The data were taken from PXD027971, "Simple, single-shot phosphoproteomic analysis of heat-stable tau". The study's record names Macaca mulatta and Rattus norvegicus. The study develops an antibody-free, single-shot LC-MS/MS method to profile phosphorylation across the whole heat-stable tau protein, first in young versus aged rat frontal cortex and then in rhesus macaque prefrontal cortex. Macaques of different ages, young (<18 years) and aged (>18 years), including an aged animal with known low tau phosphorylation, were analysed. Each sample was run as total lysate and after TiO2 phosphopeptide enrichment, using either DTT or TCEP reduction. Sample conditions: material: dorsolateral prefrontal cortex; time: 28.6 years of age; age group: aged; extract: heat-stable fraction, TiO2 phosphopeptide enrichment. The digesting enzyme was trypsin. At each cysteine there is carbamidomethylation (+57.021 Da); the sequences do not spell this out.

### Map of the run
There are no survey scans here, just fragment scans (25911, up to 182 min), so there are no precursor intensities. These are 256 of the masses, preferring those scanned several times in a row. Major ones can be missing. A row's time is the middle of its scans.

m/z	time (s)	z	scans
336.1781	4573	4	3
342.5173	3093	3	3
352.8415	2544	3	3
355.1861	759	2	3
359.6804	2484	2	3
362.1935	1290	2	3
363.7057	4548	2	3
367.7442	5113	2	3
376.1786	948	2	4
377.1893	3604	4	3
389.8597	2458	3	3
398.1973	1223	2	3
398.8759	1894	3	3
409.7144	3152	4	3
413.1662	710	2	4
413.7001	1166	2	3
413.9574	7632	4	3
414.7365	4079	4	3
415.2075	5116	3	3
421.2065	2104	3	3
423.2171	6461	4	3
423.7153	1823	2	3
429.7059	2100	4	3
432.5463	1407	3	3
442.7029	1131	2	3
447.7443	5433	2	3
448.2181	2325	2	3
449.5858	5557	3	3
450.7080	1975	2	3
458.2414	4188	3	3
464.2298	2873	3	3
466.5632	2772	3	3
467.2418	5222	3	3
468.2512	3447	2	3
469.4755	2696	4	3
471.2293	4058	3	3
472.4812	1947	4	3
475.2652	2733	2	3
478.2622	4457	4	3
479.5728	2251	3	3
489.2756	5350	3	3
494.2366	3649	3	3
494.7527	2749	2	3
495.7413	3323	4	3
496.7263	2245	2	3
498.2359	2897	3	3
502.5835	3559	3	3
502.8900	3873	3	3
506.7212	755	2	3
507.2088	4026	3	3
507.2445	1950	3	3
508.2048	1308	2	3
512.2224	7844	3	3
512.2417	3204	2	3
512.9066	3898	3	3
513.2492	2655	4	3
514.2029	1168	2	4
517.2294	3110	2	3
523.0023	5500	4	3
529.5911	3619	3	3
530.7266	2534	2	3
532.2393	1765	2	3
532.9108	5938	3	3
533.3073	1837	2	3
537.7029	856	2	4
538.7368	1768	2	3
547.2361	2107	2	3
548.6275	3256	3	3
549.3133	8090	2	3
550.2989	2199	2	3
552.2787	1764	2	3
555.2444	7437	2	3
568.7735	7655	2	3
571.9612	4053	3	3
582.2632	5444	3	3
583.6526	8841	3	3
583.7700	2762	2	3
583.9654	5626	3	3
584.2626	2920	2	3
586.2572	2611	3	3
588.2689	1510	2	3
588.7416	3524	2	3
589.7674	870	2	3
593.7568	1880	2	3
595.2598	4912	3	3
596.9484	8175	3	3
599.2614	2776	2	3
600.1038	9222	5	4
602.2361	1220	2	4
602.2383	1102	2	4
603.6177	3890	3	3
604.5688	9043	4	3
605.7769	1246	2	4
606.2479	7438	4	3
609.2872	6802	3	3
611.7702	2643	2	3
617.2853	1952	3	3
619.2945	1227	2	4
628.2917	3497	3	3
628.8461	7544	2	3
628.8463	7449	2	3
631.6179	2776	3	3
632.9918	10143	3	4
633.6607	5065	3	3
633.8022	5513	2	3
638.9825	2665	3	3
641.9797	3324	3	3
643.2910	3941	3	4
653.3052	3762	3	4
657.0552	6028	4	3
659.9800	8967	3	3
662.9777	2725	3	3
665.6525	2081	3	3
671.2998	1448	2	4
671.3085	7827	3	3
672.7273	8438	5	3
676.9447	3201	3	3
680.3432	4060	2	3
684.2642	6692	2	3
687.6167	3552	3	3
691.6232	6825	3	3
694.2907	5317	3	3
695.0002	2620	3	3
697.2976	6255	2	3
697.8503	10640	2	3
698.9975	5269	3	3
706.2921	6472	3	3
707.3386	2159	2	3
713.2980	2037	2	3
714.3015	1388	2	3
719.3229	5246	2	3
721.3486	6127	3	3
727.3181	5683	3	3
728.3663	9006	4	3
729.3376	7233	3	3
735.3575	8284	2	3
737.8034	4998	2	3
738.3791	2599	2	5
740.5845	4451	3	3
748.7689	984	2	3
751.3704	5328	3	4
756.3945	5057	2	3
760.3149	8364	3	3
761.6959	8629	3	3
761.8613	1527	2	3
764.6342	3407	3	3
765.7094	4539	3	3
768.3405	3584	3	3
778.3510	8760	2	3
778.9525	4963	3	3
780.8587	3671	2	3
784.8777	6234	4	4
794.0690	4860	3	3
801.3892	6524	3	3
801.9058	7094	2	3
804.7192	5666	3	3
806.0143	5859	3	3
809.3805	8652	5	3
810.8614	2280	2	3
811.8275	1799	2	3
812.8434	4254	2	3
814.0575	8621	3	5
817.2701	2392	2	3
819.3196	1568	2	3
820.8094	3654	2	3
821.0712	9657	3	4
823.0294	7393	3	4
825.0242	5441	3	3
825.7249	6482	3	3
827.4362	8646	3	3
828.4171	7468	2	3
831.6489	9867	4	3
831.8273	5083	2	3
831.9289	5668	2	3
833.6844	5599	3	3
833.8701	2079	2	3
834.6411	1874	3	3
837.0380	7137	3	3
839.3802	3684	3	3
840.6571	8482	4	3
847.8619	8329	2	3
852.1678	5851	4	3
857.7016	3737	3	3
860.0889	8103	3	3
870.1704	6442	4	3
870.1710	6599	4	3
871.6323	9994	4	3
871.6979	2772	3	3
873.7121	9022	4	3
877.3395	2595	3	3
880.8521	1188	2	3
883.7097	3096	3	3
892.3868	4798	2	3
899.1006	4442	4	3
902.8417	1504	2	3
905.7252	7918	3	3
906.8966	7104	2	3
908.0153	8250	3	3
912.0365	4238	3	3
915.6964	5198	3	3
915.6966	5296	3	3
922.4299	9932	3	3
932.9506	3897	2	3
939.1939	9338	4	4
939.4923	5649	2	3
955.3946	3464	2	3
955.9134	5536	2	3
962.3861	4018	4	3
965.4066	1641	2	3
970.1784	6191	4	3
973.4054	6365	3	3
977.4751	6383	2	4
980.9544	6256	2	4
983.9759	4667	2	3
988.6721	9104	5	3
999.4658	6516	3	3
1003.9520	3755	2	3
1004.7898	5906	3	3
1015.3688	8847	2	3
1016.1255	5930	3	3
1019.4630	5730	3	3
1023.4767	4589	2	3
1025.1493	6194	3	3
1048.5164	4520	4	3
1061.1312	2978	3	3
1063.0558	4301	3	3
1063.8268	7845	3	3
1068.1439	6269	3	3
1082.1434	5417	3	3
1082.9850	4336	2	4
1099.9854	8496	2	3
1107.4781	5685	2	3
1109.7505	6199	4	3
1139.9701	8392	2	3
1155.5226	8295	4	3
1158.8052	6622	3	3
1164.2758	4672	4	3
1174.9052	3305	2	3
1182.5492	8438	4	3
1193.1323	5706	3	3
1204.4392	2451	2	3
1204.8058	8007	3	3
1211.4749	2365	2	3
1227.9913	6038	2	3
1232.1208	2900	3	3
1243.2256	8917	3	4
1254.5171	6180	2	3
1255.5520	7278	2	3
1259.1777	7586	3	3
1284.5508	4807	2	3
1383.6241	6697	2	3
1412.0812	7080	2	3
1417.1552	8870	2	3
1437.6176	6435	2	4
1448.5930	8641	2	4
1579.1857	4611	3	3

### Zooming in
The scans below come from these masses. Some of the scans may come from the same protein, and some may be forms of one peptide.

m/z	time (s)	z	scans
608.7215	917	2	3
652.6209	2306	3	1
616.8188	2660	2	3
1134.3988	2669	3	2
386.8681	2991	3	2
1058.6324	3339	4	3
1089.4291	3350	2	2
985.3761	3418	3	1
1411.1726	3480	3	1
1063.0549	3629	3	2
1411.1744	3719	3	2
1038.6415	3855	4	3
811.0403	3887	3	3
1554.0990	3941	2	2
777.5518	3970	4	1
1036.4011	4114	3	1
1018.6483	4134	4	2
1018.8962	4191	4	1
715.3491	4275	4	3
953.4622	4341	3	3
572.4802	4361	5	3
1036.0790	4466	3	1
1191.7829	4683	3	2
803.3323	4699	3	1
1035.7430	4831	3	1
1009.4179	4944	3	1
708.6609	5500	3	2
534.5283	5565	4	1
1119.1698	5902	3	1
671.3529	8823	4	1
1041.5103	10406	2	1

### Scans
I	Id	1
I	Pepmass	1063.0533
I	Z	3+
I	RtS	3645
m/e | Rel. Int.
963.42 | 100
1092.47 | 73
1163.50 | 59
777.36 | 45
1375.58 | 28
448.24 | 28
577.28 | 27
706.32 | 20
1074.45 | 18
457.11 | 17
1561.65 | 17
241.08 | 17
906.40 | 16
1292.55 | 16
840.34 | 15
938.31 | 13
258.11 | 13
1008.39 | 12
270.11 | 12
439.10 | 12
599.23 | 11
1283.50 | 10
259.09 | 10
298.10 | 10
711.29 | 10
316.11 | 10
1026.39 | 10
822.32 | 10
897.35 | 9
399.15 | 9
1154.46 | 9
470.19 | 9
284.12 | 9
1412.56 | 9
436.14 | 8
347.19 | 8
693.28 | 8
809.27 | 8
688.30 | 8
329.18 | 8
Peak annotations:
347.19  y3 +EAK
448.24  y4 +T
577.28  y5 +E
706.32  y6 +E
777.36  y7 +A
906.40  y8 +E
963.42  y9 +G
1092.47  y10 +E
1163.50  y11 +A
1292.55  y12 +E
329.18  y3-18
1074.45  y10-18
1375.58  y13-98
688.30  y13-98^2+
1561.65  y15-98
809.27  b7-18
938.31  b8-18
241.08  internal EE-18
258.11  internal EQ
259.09  internal EE
298.10  internal EEG-18
316.11  internal EEG
Best match: EGSS(ph)EKEEGEQEEGET(ph)EAEGEAEETEAK
ID confidence: very low
Also possible: EGS(ph)SEKEEGEQEEGET(ph)EAEGEAEETEAK - very low; EGS(ph)S(ph)EKEEGEQEEGETEAEGEAEETEAK - very low
The doubt is over which residue is modified.

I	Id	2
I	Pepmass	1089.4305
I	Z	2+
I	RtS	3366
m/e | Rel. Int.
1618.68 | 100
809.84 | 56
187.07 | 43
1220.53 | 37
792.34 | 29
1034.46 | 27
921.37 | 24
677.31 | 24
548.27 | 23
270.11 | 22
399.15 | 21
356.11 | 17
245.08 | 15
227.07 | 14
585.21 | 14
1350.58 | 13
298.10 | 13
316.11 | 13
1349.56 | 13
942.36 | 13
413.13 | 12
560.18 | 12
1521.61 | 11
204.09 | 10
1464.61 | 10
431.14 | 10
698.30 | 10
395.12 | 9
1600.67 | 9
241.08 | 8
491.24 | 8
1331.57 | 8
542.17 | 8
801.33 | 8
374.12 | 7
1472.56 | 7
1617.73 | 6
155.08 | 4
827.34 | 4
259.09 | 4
Peak annotations:
491.24  y4
548.27  y5 +G
677.31  y6 +E
792.34  y7 +D
921.37  y8 +E
1034.46  y9 +L
245.08  b2 +ED
374.12  b3 +E
431.14  b4 +G
560.18  b5 +E
1600.67  y15-17
227.07  b2-18
356.11  b3-18
413.13  b4-18
542.17  b5-18
270.11  internal PGD
298.10  internal EGE-18
316.11  internal EGE
399.15  internal EPGD
Best match: EDEGEPGDEGQLEDEGSQEK at M+1
ID confidence: high

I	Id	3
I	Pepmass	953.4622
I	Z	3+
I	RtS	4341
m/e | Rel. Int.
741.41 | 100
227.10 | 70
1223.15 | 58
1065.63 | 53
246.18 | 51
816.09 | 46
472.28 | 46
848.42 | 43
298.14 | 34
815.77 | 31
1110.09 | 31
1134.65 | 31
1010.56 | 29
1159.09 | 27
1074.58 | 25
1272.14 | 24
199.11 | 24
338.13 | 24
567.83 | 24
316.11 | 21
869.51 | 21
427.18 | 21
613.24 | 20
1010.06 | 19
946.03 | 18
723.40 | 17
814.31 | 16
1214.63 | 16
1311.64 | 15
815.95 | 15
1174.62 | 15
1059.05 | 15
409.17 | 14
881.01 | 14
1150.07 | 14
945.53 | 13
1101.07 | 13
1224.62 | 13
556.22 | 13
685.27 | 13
Peak annotations:
246.18  y2 +VK
472.28  y4 +PE
741.41  y7 +PTA
869.51  y8 +K
1065.63  y10 +PV
815.95  y15^2+
1059.05  y19^2+
1159.09  y21^2+ +AE
1272.14  y23^2+ +PE
848.42  y23^3+
316.11  b3 +GEE
613.24  b6 +PEA
723.40  y7-18
1134.65  y11-98
567.83  y11-98^2+
881.01  y17-98^2+
945.53  y18-98^2+
1010.06  y19-98^2+
1074.58  y20-98^2+
1110.09  y21-98^2+
1174.62  y22-98^2+
1223.15  y23-98^2+
199.11  internal PT
227.10  internal EP
298.14  internal PEA
427.18  internal EPEA
685.27  internal PEAEEE
946.03  y18-98^2+ M+1
1010.56  y19-98^2+ M+1
Best match: GEEPEAEEEEVAAKKS(ph)PVKPTAPEVK
ID confidence: very high

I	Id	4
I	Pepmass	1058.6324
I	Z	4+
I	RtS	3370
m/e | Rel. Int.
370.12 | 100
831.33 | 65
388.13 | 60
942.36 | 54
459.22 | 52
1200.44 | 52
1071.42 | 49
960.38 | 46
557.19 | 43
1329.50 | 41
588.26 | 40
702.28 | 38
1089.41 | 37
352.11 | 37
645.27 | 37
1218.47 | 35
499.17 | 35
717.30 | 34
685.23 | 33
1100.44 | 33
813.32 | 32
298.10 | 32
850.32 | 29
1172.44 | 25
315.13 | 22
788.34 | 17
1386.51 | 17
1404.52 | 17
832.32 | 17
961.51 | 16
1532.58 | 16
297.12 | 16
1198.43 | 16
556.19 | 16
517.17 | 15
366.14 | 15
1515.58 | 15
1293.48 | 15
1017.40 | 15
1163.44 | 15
Peak annotations:
557.19  y5
388.13  b3 +EEE
517.17  b4 +E
831.33  b7 +GEK
960.38  b8 +E
1089.41  b9 +E
1218.47  b10 +E
1404.52  b12 +EG
1532.58  b13 +Q
459.22  y5-98
588.26  y6-98
717.30  y7-98
788.34  y8-98
1198.43  y11-98
1172.44  y21-98^2+
370.12  b3-18
499.17  b4-18
556.19  b5-18
685.23  b6-18
813.32  b7-18
942.36  b8-18
1071.42  b9-18
1200.44  b10-18
1329.50  b11-18
1386.51  b12-18
297.12  internal EGQ-18
315.13  internal EGQ
Best match: EEEEGEKEEEEGQEEEEEEEDEGAKS(ph)DQAEEGGS(ph)EK
ID confidence: high

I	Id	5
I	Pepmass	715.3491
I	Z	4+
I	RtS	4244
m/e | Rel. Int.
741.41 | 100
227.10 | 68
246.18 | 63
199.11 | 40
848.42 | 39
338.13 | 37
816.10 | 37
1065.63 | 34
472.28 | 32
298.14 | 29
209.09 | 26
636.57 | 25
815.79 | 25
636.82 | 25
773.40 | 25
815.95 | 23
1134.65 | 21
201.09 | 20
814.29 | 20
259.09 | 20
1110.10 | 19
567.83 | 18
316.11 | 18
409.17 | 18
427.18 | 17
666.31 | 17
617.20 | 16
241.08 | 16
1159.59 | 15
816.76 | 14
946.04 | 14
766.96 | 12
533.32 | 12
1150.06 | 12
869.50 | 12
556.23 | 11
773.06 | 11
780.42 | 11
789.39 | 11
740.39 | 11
Same neutral mass as scan 3, in a different charge state, but 2 min earlier. The peaks in common include scan 3's b3, y2, y4, y7, y8, y10, y15^2+ and y23^3+.
Peak annotations:
246.18  y2 +VK
472.28  y4 +PE
741.41  y7 +PTA
869.50  y8 +K
1065.63  y10 +PV
533.32  y10^2+
780.42  y14^2+
815.95  y15^2+ +A
773.06  y21^3+
848.42  y23^3+ +PE
636.57  y23^4+
316.11  b3 +GEE
1134.65  y11-98
567.83  y11-98^2+
766.96  y15-98^2+
1110.10  y21-98^2+
199.11  internal PT
201.09  internal EA
209.09  internal EP-18
227.10  internal EP
241.08  internal EE-18
259.09  internal EE
298.14  internal PEA
427.18  internal EPEA
556.23  internal PEAEE
636.82  y23^4+ M+1
773.40  y21^3+ M+1
Best match: GEEPEAEEEEVAAKKS(ph)PVKPTAPEVK
ID confidence: high

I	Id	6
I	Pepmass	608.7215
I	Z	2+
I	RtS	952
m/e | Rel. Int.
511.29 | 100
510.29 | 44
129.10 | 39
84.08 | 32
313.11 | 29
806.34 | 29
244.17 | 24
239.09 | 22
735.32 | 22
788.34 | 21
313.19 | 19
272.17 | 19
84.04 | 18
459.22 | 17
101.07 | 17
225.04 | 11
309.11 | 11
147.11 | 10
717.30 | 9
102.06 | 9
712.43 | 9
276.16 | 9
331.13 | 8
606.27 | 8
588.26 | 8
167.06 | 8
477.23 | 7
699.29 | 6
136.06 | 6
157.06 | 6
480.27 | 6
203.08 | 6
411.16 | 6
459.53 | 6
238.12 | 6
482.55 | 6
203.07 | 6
Peak annotations:
147.11  y1 +K
276.16  y2 +E
477.23  y5 +GGS
606.27  y6 +E
735.32  y7 +E
806.34  y8 +A
129.10  y1-18
459.22  y5-18
588.26  y6-18
717.30  y7-18
788.34  y8-18
313.11  b3-98
331.13  internal EGGS
84.04  imm(E-18)
84.08  imm(K-17)
101.07  imm(Q)
102.06  imm(E)
Best match: S(ph)DQAEEGGSEK
ID confidence: moderate
Also possible: SDQAEEGGS(ph)EK - very low
The doubt is over which residue is modified.

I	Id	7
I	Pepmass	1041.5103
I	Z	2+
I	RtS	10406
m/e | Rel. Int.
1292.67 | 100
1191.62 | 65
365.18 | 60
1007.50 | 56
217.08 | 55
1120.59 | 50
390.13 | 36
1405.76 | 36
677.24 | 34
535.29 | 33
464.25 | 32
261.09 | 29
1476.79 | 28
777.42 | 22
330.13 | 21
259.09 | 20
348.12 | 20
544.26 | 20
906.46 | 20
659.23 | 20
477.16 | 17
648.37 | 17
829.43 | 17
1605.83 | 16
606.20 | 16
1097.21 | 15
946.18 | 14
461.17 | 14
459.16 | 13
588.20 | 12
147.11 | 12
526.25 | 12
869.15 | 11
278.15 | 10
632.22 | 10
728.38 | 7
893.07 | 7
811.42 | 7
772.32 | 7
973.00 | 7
Peak annotations:
147.11  y1 +K
278.15  y2 +M
365.18  y3 +S
464.25  y4 +V
535.29  y5 +A
648.37  y6 +L
777.42  y7 +E
906.46  y8 +E
1007.50  y9 +T
1120.59  y10 +I
1191.62  y11 +A
1292.67  y12 +T
1405.76  y13 +L
1476.79  y14 +A
1605.83  y15 +E
217.08  b2 +SE
348.12  b3 +M
477.16  b4 +E
606.20  b5 +E
677.24  b6 +A
459.16  b4-18
588.20  b5-18
659.23  b6-18
772.32  b7-18
259.09  internal EE
261.09  internal EM
330.13  internal EEA
390.13  internal EME
461.17  internal MEEA
Best match: SEMEEALTAITEELAVSMK
ID confidence: high

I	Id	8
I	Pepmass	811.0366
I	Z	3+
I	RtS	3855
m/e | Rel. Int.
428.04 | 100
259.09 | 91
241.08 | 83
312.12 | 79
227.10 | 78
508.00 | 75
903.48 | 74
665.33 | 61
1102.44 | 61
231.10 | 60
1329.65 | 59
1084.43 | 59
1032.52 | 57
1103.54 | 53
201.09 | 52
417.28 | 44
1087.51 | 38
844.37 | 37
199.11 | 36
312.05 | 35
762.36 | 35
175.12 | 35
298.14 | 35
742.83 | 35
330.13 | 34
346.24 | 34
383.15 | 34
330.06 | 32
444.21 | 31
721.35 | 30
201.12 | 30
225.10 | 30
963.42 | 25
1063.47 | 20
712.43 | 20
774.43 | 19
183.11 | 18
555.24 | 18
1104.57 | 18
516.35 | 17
Peak annotations:
346.24  y3 +AKK
417.28  y4 +A
516.35  y5 +V
774.43  y7 +EE
903.48  y8 +E
1032.52  y9 +E
1103.54  y10 +A
1329.65  y12 +PE
665.33  y12^2+
259.09  b2 +EE
330.13  b3 +A
844.37  b8
1102.44  b10 +EE
241.08  b2-18
312.12  b3-18
383.15  b4-18
1084.43  b10-18
231.10  a2
199.11  internal EP-28
201.09  internal EA
227.10  internal EP
298.14  internal PEA
444.21  internal EEKG
Best match: EEAAEEKGEEPEAEEEEVAAKK
ID confidence: very high

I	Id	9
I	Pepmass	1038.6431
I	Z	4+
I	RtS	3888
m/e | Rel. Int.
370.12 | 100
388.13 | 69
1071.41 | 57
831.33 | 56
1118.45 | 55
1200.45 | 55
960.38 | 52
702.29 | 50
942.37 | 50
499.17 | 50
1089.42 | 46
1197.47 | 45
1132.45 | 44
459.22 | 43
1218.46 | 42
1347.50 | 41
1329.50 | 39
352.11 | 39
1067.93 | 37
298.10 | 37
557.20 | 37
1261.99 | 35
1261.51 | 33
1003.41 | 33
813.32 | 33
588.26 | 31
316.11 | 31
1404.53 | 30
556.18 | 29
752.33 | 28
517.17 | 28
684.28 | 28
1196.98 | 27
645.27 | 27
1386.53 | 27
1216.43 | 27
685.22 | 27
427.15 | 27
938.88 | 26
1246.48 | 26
Against scan 4, this peptide measures about 79.96 Da lighter. The peaks in common include that scan's b3, b4, b7, b8, b9, b10, b12 and y5.
Peak annotations:
557.20  y5
1216.43  y11
388.13  b3 +EEE
517.17  b4 +E
831.33  b7 +GEK
960.38  b8 +E
1089.42  b9 +E
1218.46  b10 +E
1347.50  b11 +E
1404.53  b12 +G
459.22  y5-98
588.26  y6-98
1118.45  y11-98
752.33  y15-98^2+
938.88  y18-98^2+
1003.41  y19-98^2+
1067.93  y20-98^2+
1132.45  y21-98^2+
1196.98  y22-98^2+
370.12  b3-18
499.17  b4-18
556.18  b5-18
685.22  b6-18
813.32  b7-18
942.37  b8-18
1071.41  b9-18
1200.45  b10-18
1329.50  b11-18
298.10  internal EEG-18
316.11  internal EEG
1197.47  y22-98^2+ M+1
Best match: EEEEGEKEEEEGQEEEEEEEDEGAKSDQAEEGGS(ph)EK
ID confidence: very high

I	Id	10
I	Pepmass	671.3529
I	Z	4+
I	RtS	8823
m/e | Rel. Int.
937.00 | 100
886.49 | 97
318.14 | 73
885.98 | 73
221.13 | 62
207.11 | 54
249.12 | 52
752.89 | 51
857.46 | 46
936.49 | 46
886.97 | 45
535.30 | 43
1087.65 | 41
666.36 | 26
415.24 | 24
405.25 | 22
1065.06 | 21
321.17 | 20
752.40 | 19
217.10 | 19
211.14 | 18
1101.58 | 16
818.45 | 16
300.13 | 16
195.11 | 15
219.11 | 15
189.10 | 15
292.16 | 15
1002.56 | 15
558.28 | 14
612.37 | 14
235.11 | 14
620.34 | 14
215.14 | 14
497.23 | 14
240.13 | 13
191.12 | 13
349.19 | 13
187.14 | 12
Peak annotations:
321.17  y3 +SSK
535.30  y5 +TI
818.45  y8 +PSV
620.34  y11^2+ +HRQ
752.40  y13^2+ +YT
857.46  y15^2+ +PL
936.49  y17^2+ +TG
1065.06  y20^2+ +GSI
235.11  b2 +FS
217.10  b2-18
318.14  b3-18
207.11  a2
937.00  y17^2+ M+1
Best match: FSTFAGSITGPLYTHRQPSVTISSK
ID confidence: high

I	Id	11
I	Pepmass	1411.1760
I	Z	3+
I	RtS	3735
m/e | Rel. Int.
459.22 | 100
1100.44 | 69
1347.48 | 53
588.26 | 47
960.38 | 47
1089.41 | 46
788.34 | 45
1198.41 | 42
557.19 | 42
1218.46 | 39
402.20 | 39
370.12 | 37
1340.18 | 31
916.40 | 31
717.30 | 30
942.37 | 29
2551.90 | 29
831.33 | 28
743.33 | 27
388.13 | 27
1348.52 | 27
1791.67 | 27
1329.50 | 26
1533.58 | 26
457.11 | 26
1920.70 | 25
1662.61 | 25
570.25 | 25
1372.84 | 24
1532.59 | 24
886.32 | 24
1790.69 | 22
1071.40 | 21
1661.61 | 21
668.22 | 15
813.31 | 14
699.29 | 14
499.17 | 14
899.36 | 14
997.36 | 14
The same neutral mass as scan 4, at another charge, but 6 min later. Shared peaks include that scan's b3, b7, b8, b9, b10, b13 and y5.
Peak annotations:
557.19  y5
886.32  y8 +AEE
388.13  b3 +EEE
831.33  b7
960.38  b8 +E
1089.41  b9 +E
1218.46  b10 +E
1347.48  b11 +E
1532.59  b13 +GQ
1661.61  b14 +E
1790.69  b15 +E
402.20  y4-98
459.22  y5-98
588.26  y6-98
668.22  y6-18
717.30  y7-98
788.34  y8-98
916.40  y9-98
997.36  y9-17
1198.41  y11-98
699.29  y13-98^2+
370.12  b3-18
499.17  b4-18
813.31  b7-18
942.37  b8-18
1071.40  b9-18
1329.50  b11-18
1533.58  b13 M+1
1662.61  b14 M+1
Best match: EEEEGEKEEEEGQEEEEEEEDEGAKS(ph)DQAEEGGS(ph)EK
ID confidence: high

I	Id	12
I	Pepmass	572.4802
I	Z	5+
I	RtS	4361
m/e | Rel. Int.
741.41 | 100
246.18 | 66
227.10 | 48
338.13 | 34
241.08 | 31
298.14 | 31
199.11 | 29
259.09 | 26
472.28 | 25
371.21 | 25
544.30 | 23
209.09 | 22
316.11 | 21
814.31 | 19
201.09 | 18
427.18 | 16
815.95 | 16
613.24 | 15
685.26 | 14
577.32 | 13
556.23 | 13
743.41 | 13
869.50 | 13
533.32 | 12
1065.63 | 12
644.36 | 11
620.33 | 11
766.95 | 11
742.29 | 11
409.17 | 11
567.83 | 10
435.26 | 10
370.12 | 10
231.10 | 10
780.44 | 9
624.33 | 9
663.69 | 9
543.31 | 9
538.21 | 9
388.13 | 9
Same neutral mass as scan 3, at another charge and at about the same time. Shared peaks include that scan's b3, b6, y2, y4, y7, y8, y10 and y15^2+.
Peak annotations:
246.18  y2 +VK
472.28  y4 +PE
543.31  y5 +A
644.36  y6 +T
741.41  y7 +P
371.21  y7^2+
869.50  y8 +K
435.26  y8^2+
1065.63  y10 +PV
533.32  y10^2+
780.44  y14^2+
815.95  y15^2+ +A
544.30  y15^3+
577.32  y16^3+ +V
620.33  y17^3+ +E
316.11  b3 +GEE
613.24  b6 +PEA
742.29  b7 +E
567.83  y11-98^2+
199.11  internal PT
201.09  internal EA
209.09  internal EP-18
227.10  internal EP
231.10  internal EE-28
241.08  internal EE-18
259.09  internal EE
298.14  internal PEA
370.12  internal EEE-18
388.13  internal EEE
427.18  internal EPEA
556.23  internal PEAEE
685.26  internal PEAEEE
Best match: GEEPEAEEEEVAAKKS(ph)PVKPTAPEVK
ID confidence: very high

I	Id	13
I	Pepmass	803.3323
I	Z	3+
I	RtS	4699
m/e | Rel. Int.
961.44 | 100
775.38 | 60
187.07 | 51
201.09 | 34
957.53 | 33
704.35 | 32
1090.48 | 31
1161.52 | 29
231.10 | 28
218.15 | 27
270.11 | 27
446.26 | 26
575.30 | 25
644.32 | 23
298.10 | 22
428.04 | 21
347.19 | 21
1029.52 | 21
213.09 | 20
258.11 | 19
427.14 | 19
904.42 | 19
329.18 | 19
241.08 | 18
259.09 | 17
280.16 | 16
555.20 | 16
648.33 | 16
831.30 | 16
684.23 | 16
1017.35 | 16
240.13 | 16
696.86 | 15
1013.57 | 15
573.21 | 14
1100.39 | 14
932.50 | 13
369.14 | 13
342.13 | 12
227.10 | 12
Peak annotations:
218.15  y2 +AK
347.19  y3 +E
446.26  y4 +V
575.30  y5 +E
704.35  y6 +E
775.38  y7 +A
904.42  y8 +E
961.44  y9 +G
1090.48  y10 +E
1161.52  y11 +A
259.09  b2 +EE
573.21  b5 +GEQ
831.30  b7 +EE
329.18  y3-18
241.08  b2-18
298.10  b3-18
427.14  b4-18
555.20  b5-18
1100.39  b10-18
231.10  a2
187.07  internal EG
201.09  internal EA
258.11  internal EQ
Best match: EEGEQEEGETEAEGEAEEVEAK
ID confidence: very high

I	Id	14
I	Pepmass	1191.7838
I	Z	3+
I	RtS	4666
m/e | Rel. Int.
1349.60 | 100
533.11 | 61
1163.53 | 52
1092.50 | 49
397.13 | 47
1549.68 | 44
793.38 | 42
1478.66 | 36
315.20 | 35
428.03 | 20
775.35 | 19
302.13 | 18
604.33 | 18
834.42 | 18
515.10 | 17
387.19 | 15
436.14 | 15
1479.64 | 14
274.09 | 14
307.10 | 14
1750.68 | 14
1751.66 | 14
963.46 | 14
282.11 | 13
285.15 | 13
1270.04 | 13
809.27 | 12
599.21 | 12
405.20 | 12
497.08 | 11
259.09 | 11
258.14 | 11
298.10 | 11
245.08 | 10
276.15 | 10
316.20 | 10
Peak annotations:
276.15  y2 +EK
405.20  y3 +E
604.33  y5 +AK
834.42  y7 +TE
963.46  y8 +E
1092.50  y9 +E
1163.53  y10 +A
1349.60  y12 +GE
1478.66  y13 +E
1549.68  y14 +A
775.35  y14^2+
258.14  y2-18
387.19  y3-18
809.27  b7-98
259.09  internal EE
302.13  internal TEA
Best match: EGS(ph)S(ph)EKEEGEQEEGETEAEGEAEETEAKEEK
ID confidence: moderate
Also possible: EGSS(ph)EKEEGEQEEGET(ph)EAEGEAEETEAKEEK - very low; EGS(ph)SEKEEGEQEEGET(ph)EAEGEAEETEAKEEK - very low
The doubt is over which residue is modified.

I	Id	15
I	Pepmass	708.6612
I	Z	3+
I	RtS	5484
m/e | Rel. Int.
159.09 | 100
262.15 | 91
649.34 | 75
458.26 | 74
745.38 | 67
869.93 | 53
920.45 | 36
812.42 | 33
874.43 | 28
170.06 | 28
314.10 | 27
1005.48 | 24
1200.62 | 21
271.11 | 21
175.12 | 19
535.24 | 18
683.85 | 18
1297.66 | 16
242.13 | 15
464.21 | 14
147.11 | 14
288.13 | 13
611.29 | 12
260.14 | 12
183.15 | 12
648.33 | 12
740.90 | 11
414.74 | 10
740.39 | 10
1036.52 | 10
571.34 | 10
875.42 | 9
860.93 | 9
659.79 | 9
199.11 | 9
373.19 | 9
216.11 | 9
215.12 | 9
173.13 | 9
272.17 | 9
Peak annotations:
175.12  y1 +R
262.15  y2 +S
464.21  y4 +SD
535.24  y5 +A
648.33  y6 +L
745.38  y7 +P
373.19  y7^2+
874.43  y8 +E
1200.62  y11 +PTK
1297.66  y12 +P
649.34  y12^2+
288.13  b2 +WT
683.85  y13-98^2+
740.39  y14-98^2+
812.42  y16-98^2+
869.93  y17-98^2+
920.45  y18-98^2+
260.14  a2
199.11  internal PT
159.09  imm(W)
740.90  y14-98^2+ M+1
Best match: WTDGSLS(ph)PPTKEPLASDSR
ID confidence: very high

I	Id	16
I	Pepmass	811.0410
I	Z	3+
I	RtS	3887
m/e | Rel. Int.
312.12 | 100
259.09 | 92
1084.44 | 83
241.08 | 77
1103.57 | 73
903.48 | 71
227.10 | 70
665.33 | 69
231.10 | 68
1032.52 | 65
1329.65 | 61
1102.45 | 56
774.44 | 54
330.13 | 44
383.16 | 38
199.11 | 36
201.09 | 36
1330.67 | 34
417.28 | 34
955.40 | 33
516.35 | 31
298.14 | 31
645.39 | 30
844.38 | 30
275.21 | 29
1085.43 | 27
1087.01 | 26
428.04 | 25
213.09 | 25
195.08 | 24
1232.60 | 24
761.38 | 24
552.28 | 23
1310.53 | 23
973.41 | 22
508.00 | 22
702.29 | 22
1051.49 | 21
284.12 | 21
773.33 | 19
Same precursor as scan 8. Shared peaks include that scan's b10, y4, y5, y7, y8, y9, y12 and y12^2+.
Peak annotations:
275.21  y2 +KK
417.28  y4 +AA
516.35  y5 +V
645.39  y6 +E
774.44  y7 +E
903.48  y8 +E
1032.52  y9 +E
552.28  y10^2+ +A
1232.60  y11 +E
1329.65  y12 +P
665.33  y12^2+
1051.49  y19^2+
1087.01  y20^2+ +A
259.09  b2 +EE
330.13  b3 +A
844.38  b8
973.41  b9 +E
1102.45  b10 +E
241.08  b2-18
312.12  b3-18
383.16  b4-18
955.40  b9-18
1084.44  b10-18
1085.43  b10-17
1310.53  b12-18
231.10  a2
199.11  internal EP-28
201.09  internal EA
227.10  internal EP
298.14  internal PEA
Best match: EEAAEEKGEEPEAEEEEVAAKK
ID confidence: very high

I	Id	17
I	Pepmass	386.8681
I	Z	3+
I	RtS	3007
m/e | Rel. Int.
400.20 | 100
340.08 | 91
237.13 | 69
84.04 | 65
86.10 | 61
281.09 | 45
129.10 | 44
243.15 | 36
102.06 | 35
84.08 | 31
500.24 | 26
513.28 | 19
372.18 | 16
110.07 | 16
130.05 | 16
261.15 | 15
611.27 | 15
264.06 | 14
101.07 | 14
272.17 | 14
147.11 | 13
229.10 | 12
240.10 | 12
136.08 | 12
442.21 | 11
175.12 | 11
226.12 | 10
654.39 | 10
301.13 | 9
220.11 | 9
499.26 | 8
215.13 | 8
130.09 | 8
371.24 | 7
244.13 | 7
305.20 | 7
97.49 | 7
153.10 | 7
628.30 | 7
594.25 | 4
Peak annotations:
147.11  y1 +K
261.15  y2 +N
237.13  b2 +VH
400.20  b3 +Y
513.28  b4 +L
129.10  y1-18
130.09  y1-17
243.15  y2-18
244.13  y2-17
372.18  y3-17
499.26  y4-18
500.24  y4-17
628.30  y5-18
301.13  internal HY
84.04  imm(E-18)
84.08  imm(K-17)
86.10  imm(L/I)
101.07  imm(Q)
102.06  imm(E)
110.07  imm(H)
136.08  imm(Y)
Best match: VHYLEQQNK
ID confidence: very high

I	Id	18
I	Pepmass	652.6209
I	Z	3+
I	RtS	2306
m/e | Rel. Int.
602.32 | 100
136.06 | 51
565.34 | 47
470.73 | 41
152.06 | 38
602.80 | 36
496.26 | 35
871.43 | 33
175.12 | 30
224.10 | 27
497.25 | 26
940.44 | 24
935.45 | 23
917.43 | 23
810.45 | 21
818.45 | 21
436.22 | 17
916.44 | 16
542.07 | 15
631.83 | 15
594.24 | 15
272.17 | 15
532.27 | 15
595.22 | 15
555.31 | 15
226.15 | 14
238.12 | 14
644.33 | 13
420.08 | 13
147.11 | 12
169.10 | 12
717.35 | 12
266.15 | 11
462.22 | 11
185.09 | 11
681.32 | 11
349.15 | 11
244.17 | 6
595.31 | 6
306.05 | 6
Peak annotations: no ion series assigned
Best match: unassigned

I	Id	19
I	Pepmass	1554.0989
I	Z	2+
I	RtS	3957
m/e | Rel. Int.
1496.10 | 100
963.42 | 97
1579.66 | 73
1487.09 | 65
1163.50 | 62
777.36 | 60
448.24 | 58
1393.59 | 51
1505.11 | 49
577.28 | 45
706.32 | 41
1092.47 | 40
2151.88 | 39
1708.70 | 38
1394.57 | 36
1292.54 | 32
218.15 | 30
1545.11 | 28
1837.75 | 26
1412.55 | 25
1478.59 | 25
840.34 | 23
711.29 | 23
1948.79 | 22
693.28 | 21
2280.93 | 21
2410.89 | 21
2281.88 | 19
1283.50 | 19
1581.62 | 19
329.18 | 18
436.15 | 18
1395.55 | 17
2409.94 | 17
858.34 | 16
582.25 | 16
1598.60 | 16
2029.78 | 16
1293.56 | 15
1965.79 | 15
Peak annotations:
218.15  y2 +AK
448.24  y4 +TE
577.28  y5 +E
706.32  y6 +E
777.36  y7 +A
963.42  y9 +GE
1092.47  y10 +E
1163.50  y11 +A
1292.54  y12 +E
1393.59  y13 +T
1579.66  y15 +GE
1708.70  y16 +E
1837.75  y17 +E
1965.79  y18 +Q
2151.88  y20 +GE
2280.93  y21 +E
2409.94  y22 +E
329.18  y3-18
1948.79  y18-17
858.34  b8-98
1505.11  parent-98^2+
Best match: EGSS(ph)EKEEGEQEEGETEAEGEAEETEAK
ID confidence: low
Also possible: EGS(ph)SEKEEGEQEEGETEAEGEAEETEAK - low
The doubt is over which residue is modified.

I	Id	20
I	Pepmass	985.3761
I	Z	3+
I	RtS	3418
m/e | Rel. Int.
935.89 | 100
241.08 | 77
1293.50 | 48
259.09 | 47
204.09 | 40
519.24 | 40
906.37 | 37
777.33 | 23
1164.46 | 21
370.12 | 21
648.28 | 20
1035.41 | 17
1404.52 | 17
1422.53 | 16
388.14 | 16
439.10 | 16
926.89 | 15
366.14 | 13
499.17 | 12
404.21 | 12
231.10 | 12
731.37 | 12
Peak annotations:
404.21  y4
519.24  y5 +D
648.28  y6 +E
777.33  y7 +E
906.37  y8 +E
1035.41  y9 +E
1164.46  y10 +E
1293.50  y11 +E
1422.53  y12 +E
259.09  b2 +EE
388.14  b3 +E
1404.52  b12
241.08  b2-18
370.12  b3-18
499.17  b4-18
231.10  a2
Best match: EEEEGEKEEEEGQEEEEEEEDEGAK
ID confidence: very high

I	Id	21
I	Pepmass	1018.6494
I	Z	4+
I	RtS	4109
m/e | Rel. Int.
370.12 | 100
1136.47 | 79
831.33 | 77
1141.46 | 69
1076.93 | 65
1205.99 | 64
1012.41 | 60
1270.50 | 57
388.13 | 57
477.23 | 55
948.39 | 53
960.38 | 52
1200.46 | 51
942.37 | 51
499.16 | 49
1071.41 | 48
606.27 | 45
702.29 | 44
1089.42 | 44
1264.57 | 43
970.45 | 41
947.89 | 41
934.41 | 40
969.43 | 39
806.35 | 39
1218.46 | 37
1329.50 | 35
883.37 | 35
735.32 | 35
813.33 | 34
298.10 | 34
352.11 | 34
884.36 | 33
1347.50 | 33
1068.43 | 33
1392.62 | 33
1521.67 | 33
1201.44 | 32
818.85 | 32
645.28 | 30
Against scan 9, the neutral mass is about 79.97 Da lighter. Recurring here: scan 9's b3, b7, b8, b9, b10 and b11. Moved by the same mass: that scan's y5 to 477.23, y11 to 1136.47.
Peak annotations:
477.23  y5
606.27  y6 +E
735.32  y7 +E
806.35  y8 +A
934.41  y9 +Q
1136.47  y11 +SD
1264.57  y12 +K
1392.62  y14 +GA
1521.67  y15 +E
818.85  y16^2+ +D
883.37  y17^2+ +E
947.89  y18^2+ +E
1012.41  y19^2+ +E
1076.93  y20^2+ +E
1141.46  y21^2+ +E
1205.99  y22^2+ +E
1270.50  y23^2+ +E
388.13  b3 +EEE
831.33  b7
960.38  b8 +E
1089.42  b9 +E
1218.46  b10 +E
1347.50  b11 +E
1068.43  y20-17^2+
370.12  b3-18
499.16  b4-18
813.33  b7-18
942.37  b8-18
1071.41  b9-18
1200.46  b10-18
1201.44  b10-17
1329.50  b11-18
948.39  y18^2+ M+1
Best match: EEEEGEKEEEEGQEEEEEEEDEGAKSDQAEEGGSEK
ID confidence: very high

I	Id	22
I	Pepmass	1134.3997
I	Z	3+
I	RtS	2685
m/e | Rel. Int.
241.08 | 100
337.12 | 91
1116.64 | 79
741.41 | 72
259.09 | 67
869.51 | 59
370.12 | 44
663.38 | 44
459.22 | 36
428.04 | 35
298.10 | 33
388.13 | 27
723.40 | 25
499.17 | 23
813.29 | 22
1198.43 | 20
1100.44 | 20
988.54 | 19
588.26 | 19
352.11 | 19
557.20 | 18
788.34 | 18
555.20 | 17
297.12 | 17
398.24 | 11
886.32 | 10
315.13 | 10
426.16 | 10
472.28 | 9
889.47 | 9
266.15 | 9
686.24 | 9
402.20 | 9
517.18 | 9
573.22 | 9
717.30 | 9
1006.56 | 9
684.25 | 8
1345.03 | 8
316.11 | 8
Relative to scan 9, this peptide measures about 750.37 Da lighter. Shared peaks include scan 9's b3, b4 and y5.
Peak annotations:
557.20  y5
686.24  y6 +E
886.32  y8 +AE
259.09  b2 +EE
388.13  b3 +E
517.18  b4 +E
402.20  y4-98
459.22  y5-98
588.26  y6-98
717.30  y7-98
788.34  y8-98
1198.43  y11-98
241.08  b2-18
370.12  b3-18
499.17  b4-18
813.29  b7-18
297.12  internal EGQ-18
298.10  internal EEG-18
315.13  internal EGQ
316.11  internal EEG
Best match: EEEEGQEEEEEEEDEGAKS(ph)DQAEEGGS(ph)EK
ID confidence: high

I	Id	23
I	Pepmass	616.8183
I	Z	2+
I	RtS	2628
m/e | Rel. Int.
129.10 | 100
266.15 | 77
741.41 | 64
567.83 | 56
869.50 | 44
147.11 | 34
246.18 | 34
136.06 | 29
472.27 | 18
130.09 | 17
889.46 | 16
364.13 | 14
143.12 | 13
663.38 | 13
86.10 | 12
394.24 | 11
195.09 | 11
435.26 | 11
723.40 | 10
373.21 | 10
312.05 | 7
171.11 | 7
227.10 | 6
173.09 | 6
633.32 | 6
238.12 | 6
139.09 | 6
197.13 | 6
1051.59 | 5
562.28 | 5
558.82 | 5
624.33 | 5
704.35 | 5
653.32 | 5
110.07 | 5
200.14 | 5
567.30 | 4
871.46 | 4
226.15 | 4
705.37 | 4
Against scan 12, the neutral mass is about 1625.74 Da lighter. Recurring here: that scan's y2, y4, y7, y8 and y8^2+.
Peak annotations:
147.11  y1 +K
246.18  y2 +V
472.27  y4 +PE
741.41  y7 +PTA
869.50  y8 +K
435.26  y8^2+
364.13  b3 +S(ph)PV
129.10  y1-18
130.09  y1-17
723.40  y7-18
266.15  b3-98
394.24  b4-98
663.38  b7-98
567.83  parent-98^2+
173.09  internal TA
197.13  internal PV
226.15  internal KP
227.10  internal PE
Best match: S(ph)PVKPTAPEVK
ID confidence: very high

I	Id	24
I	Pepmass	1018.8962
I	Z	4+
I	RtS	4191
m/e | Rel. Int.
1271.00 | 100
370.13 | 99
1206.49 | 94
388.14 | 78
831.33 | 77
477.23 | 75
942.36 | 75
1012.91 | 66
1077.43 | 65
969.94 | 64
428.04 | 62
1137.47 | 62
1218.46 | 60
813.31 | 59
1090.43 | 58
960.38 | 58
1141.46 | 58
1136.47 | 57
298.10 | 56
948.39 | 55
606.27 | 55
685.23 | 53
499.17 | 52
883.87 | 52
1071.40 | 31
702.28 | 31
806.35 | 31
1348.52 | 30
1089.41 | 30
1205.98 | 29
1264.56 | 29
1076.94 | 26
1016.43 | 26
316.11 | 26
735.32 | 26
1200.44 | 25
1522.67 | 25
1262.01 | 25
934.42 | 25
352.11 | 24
Peak annotations:
477.23  y5
606.27  y6 +E
735.32  y7 +E
806.35  y8 +A
934.42  y9 +Q
1136.47  y11 +SD
1264.56  y12 +K
1076.94  y20^2+
1141.46  y21^2+ +E
1205.98  y22^2+ +E
388.14  b3 +EEE
831.33  b7
960.38  b8 +E
1089.41  b9 +E
1218.46  b10 +E
1262.01  y23-17^2+
370.13  b3-18
499.17  b4-18
685.23  b6-18
813.31  b7-18
942.36  b8-18
1071.40  b9-18
1200.44  b10-18
1137.47  y11 M+1
Best match: EEEEGEKEEEEGQEEEEEEEDEGAKSDQAEEGGSEK at M+1
ID confidence: moderate

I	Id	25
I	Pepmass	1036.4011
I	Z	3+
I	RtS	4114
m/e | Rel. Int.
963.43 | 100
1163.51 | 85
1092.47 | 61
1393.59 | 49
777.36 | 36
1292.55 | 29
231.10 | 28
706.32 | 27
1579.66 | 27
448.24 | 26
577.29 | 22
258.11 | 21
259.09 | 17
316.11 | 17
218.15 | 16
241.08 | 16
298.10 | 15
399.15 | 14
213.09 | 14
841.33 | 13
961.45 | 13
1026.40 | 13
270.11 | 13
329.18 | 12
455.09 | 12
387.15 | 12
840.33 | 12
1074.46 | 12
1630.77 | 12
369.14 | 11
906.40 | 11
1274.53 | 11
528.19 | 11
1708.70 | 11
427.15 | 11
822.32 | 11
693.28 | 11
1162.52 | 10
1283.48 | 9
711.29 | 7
Peak annotations:
218.15  y2 +AK
448.24  y4 +TE
577.29  y5 +E
706.32  y6 +E
777.36  y7 +A
906.40  y8 +E
963.43  y9 +G
1092.47  y10 +E
1163.51  y11 +A
1292.55  y12 +E
1393.59  y13 +T
1579.66  y15 +GE
1708.70  y16 +E
329.18  y3-18
1074.46  y10-18
1274.53  y12-18
213.09  internal ET-18
231.10  internal ET
241.08  internal EE-18
258.11  internal EQ
259.09  internal EE
298.10  internal EEG-18
316.11  internal EEG
369.14  internal EQE-18
387.15  internal EQE
Best match: EGSS(ph)EKEEGEQEEGETEAEGEAEETEAK
ID confidence: low
Also possible: EGS(ph)SEKEEGEQEEGETEAEGEAEETEAK - low
The doubt is over which residue is modified.

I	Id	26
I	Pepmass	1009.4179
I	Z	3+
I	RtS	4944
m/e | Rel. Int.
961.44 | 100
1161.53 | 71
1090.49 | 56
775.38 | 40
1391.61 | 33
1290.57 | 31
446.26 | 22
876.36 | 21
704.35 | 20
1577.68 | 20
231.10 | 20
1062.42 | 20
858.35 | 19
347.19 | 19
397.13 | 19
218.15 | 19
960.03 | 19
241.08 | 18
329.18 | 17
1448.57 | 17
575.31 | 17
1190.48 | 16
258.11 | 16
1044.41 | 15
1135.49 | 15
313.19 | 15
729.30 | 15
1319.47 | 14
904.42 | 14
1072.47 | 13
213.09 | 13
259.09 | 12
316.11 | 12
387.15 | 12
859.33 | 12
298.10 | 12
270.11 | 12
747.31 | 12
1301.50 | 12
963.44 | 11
Peak annotations:
218.15  y2 +AK
347.19  y3 +E
446.26  y4 +V
575.31  y5 +E
704.35  y6 +E
775.38  y7 +A
904.42  y8 +E
961.44  y9 +G
1090.49  y10 +E
1161.53  y11 +A
1290.57  y12 +E
1391.61  y13 +T
1577.68  y15 +GE
747.31  b7
876.36  b8 +E
1062.42  b10 +GE
1190.48  b11 +Q
1448.57  b13 +EE
329.18  y3-18
1072.47  y10-18
729.30  b7-18
858.35  b8-18
859.33  b8-17
1044.41  b10-18
1301.50  b12-18
213.09  internal ET-18
231.10  internal ET
241.08  internal EE-18
258.11  internal EQ
259.09  internal EE
298.10  internal EEG-18
316.11  internal EEG
387.15  internal EQE
Best match: EGSSEKEEGEQEEGETEAEGEAEEVEAK at M+1
ID confidence: very high

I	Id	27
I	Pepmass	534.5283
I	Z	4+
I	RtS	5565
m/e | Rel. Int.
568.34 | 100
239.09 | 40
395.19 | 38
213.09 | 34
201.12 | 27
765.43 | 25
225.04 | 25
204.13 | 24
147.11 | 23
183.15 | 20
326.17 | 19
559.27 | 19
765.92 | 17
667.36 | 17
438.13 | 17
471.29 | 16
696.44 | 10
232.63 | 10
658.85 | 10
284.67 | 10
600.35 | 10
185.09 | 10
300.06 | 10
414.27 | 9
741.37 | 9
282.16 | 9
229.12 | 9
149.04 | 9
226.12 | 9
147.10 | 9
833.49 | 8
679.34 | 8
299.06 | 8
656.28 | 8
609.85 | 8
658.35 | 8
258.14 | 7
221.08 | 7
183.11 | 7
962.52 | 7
Peak annotations:
147.11  y1 +K
204.13  y2 +G
414.27  y4 +PI
471.29  y5 +G
568.34  y6 +P
284.67  y6^2+
696.44  y7 +K
833.49  y8 +H
667.36  y12^2+
765.43  y14^2+ +PV
326.17  b3 +LPD
658.35  y12-18^2+
658.85  y12-17^2+
962.52  y18-98^2+
183.15  a2
185.09  internal PD-28
201.12  internal DL-28
213.09  internal PD
229.12  internal DL
258.14  internal KE
Best match: LPDLS(ph)PVENKEHKPGPIGK
ID confidence: very high

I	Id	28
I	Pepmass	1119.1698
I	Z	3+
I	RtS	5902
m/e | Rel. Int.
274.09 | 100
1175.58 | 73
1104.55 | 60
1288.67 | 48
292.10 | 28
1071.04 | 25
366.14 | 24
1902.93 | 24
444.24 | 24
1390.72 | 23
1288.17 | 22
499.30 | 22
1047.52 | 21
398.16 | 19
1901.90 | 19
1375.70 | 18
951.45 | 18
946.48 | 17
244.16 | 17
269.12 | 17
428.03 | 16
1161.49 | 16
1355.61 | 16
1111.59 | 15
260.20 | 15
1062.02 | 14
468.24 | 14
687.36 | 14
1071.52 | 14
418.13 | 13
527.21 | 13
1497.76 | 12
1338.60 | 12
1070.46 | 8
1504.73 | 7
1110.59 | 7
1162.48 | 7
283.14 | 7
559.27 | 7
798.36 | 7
Peak annotations:
260.20  y2 +LK
946.48  y8
1047.52  y9 +T
1104.55  y10 +G
1175.58  y11 +A
1288.67  y12 +I
1375.70  y13 +S
1504.73  y14 +E
1901.90  y18
951.45  y18^2+
269.12  b4-98
1355.61  b14-98
283.14  internal PGQ
398.16  internal PGQD
527.21  internal PGQDE
Best match: AAGS(ph)PSSSDQDEKLPGQDESIAGTSEQNDILK at M+1
ID confidence: moderate
Also possible: AAGSPSSS(ph)DQDEKLPGQDESIAGTSEQNDILK at M+1 - very low; AAGSPSS(ph)SDQDEKLPGQDESIAGTSEQNDILK at M+1 - very low; AAGSPS(ph)SSDQDEKLPGQDESIAGTSEQNDILK at M+1 - very low
The doubt is over which residue is modified.

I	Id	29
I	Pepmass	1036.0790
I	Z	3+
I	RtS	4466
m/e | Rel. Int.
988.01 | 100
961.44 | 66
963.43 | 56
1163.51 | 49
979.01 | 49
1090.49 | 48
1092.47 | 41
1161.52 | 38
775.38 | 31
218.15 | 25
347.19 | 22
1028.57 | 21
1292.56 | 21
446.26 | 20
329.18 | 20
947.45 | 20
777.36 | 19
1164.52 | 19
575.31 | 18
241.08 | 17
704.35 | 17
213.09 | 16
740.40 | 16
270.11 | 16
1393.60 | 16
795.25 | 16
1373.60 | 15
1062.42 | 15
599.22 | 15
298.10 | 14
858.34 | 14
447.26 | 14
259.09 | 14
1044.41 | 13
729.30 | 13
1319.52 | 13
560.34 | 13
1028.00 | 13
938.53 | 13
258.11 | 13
Peak annotations:
218.15  y2 +AK
347.19  y3 +E
446.26  y4 +V
575.31  y5 +E
704.35  y6 +E
775.38  y7 +A
961.44  y9 +GE
1090.49  y10 +E
1161.52  y11 +A
1062.42  b10
1319.52  b12 +QE
329.18  y3-18
1373.60  y13-98
729.30  b7-18
858.34  b8-18
1044.41  b10-18
258.11  internal AEG
Best match: EGSSEKEEGEQEEGET(ph)EAEGEAEEVEAK at M+1
ID confidence: high

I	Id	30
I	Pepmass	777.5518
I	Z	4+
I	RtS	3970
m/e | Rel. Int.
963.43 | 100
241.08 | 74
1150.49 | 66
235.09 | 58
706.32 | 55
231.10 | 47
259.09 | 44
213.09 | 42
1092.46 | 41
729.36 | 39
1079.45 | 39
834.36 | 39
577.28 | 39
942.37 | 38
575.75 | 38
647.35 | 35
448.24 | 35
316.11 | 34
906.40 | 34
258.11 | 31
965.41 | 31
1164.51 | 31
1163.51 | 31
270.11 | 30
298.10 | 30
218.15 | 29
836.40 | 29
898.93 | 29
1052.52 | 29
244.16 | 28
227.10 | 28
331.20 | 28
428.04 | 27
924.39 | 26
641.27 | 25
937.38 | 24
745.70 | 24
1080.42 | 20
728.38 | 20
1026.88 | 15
Peak annotations:
218.15  y2 +AK
448.24  y4 +TE
577.28  y5 +E
706.32  y6 +E
906.40  y8 +EA
963.43  y9 +G
1092.46  y10 +E
1163.51  y11 +A
258.11  internal AEG
298.10  internal EEG-18
316.11  internal EEG
1164.51  y11 M+1
Best match: EGSS(ph)EKEEGEQEEGETEAEGEAEETEAK
ID confidence: low
Also possible: EGS(ph)SEKEEGEQEEGETEAEGEAEETEAK - low
The doubt is over which residue is modified.

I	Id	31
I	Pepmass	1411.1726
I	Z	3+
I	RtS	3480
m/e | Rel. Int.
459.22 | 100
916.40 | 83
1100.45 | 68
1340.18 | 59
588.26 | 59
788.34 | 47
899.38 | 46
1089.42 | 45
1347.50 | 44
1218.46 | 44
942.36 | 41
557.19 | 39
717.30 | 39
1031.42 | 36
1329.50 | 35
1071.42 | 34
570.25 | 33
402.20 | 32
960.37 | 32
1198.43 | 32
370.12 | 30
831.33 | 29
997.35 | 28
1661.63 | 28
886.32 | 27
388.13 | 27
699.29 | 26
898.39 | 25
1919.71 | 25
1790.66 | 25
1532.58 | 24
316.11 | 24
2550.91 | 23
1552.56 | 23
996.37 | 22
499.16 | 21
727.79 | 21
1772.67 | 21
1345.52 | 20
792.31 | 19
Same neutral mass as scan 4, in a different charge state, but 2 min later. The peaks in common include that scan's b3, b7, b8, b9, b10, b13 and y5.
Peak annotations:
557.19  y5
886.32  y8 +AEE
1552.56  y14
388.13  b3 +EEE
831.33  b7
960.37  b8 +E
1089.42  b9 +E
1218.46  b10 +E
1347.50  b11 +E
1532.58  b13 +GQ
1661.63  b14 +E
1790.66  b15 +E
1919.71  b16 +E
2550.91  b21
402.20  y4-98
459.22  y5-98
588.26  y6-98
717.30  y7-98
788.34  y8-98
916.40  y9-98
996.37  y9-18
997.35  y9-17
1031.42  y10-98
1198.43  y11-98
727.79  y14-98^2+
792.31  y15-98^2+
370.12  b3-18
499.16  b4-18
942.36  b8-18
1071.42  b9-18
1329.50  b11-18
1772.67  b15-18
316.11  internal EEG
Best match: EEEEGEKEEEEGQEEEEEEEDEGAKS(ph)DQAEEGGS(ph)EK
ID confidence: very high

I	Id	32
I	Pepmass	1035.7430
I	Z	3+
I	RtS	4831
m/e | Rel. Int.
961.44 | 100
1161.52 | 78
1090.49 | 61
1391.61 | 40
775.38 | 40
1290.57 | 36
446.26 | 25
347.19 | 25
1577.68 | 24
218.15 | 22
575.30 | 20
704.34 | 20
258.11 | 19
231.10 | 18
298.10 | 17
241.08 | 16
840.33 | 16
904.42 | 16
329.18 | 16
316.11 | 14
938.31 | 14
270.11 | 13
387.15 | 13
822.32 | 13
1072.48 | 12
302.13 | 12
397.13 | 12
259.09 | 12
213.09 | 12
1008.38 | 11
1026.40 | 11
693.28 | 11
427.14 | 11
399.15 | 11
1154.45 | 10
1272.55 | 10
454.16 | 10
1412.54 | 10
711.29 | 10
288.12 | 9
Peak annotations:
218.15  y2 +AK
347.19  y3 +E
446.26  y4 +V
575.30  y5 +E
704.34  y6 +E
775.38  y7 +A
904.42  y8 +E
961.44  y9 +G
1090.49  y10 +E
1161.52  y11 +A
1290.57  y12 +E
1391.61  y13 +T
1577.68  y15 +GE
329.18  y3-18
1072.48  y10-18
1272.55  y12-18
938.31  b8-18
213.09  internal ET-18
231.10  internal ET
241.08  internal EE-18
258.11  internal EQ
259.09  internal EE
270.11  internal GET-18
288.12  internal GET
298.10  internal EEG-18
302.13  internal TEA
316.11  internal EEG
387.15  internal EQE
Best match: EGSS(ph)EKEEGEQEEGETEAEGEAEEVEAK
ID confidence: low
Also possible: EGS(ph)SEKEEGEQEEGETEAEGEAEEVEAK - low
The doubt is over which residue is modified.

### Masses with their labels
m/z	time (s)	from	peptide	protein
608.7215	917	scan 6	S(ph)DQAEEGGSEK (site uncertain)	NEFM
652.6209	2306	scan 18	unknown	-
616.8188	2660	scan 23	S(ph)PVKPTAPEVK	NEFM
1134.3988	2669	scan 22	EEEEGQEEEEEEEDEGAKS(ph)DQAEEGGS(ph)EK	NEFM
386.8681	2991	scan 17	VHYLEQQNK	NEFM
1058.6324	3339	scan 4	EEEEGEKEEEEGQEEEEEEEDEGAKS(ph)DQAEEGGS(ph)EK	NEFM
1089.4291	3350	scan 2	EDEGEPGDEGQLEDEGSQEK at M+1	TCEAL3
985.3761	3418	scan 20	EEEEGEKEEEEGQEEEEEEEDEGAK	NEFM
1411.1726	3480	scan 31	EEEEGEKEEEEGQEEEEEEEDEGAKS(ph)DQAEEGGS(ph)EK	NEFM
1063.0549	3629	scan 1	EGSS(ph)EKEEGEQEEGET(ph)EAEGEAEETEAK (site uncertain)	NEFM
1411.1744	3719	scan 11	EEEEGEKEEEEGQEEEEEEEDEGAKS(ph)DQAEEGGS(ph)EK	NEFM
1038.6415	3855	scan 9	EEEEGEKEEEEGQEEEEEEEDEGAKSDQAEEGGS(ph)EK	NEFM
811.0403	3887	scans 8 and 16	EEAAEEKGEEPEAEEEEVAAKK	NEFM
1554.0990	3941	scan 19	EGSS(ph)EKEEGEQEEGETEAEGEAEETEAK (site uncertain)	NEFM
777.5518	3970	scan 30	EGSS(ph)EKEEGEQEEGETEAEGEAEETEAK (site uncertain)	NEFM
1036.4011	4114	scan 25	EGSS(ph)EKEEGEQEEGETEAEGEAEETEAK (site uncertain)	NEFM
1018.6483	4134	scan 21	EEEEGEKEEEEGQEEEEEEEDEGAKSDQAEEGGSEK	NEFM
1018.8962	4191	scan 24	EEEEGEKEEEEGQEEEEEEEDEGAKSDQAEEGGSEK at M+1 (uncertain)	NEFM, if the peptide is right
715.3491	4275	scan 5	GEEPEAEEEEVAAKKS(ph)PVKPTAPEVK	NEFM
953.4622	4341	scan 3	GEEPEAEEEEVAAKKS(ph)PVKPTAPEVK	NEFM
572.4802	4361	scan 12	GEEPEAEEEEVAAKKS(ph)PVKPTAPEVK	NEFM
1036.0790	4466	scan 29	EGSSEKEEGEQEEGET(ph)EAEGEAEEVEAK at M+1	a variant or close relative of NEFM
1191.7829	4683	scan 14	EGS(ph)S(ph)EKEEGEQEEGETEAEGEAEETEAKEEK (site uncertain)	NEFM
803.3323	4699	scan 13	EEGEQEEGETEAEGEAEEVEAK	a variant or close relative of NEFM
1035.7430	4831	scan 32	EGSS(ph)EKEEGEQEEGETEAEGEAEEVEAK (site uncertain)	a variant or close relative of NEFM
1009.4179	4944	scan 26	EGSSEKEEGEQEEGETEAEGEAEEVEAK at M+1	a variant or close relative of NEFM
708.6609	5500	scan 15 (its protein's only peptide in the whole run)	WTDGSLS(ph)PPTKEPLASDSR	ARHGEF11 (rests on one peptide)
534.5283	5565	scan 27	LPDLS(ph)PVENKEHKPGPIGK	BAT2 N-terminal domain-containing protein (G7MFB9)
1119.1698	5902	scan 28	AAGS(ph)PSSSDQDEKLPGQDESIAGTSEQNDILK at M+1 (site uncertain)	BAT2 N-terminal domain-containing protein (G7MFB9)
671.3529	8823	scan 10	FSTFAGSITGPLYTHRQPSVTISSK	NEFM
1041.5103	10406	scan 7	SEMEEALTAITEELAVSMK	NEFM

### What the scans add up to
- Scans 1, 3, 4, 5, 6, 7, 8, 9, 10, 11, 12, 13, 14, 16, 17, 19, 20, 21, 22, 23, 25, 26, 29, 30, 31 and 32: 14 peptides of Neurofilament medium polypeptide (NEFM, F6XT64) or of its close relatives. Scan 24 may belong here too.
- Scans 27 and 28: 2 peptides of BAT2 N-terminal domain-containing protein (EGK_01965, G7MFB9). These scans cover residues 186-217 and 2101-2119 of its 2895 residues.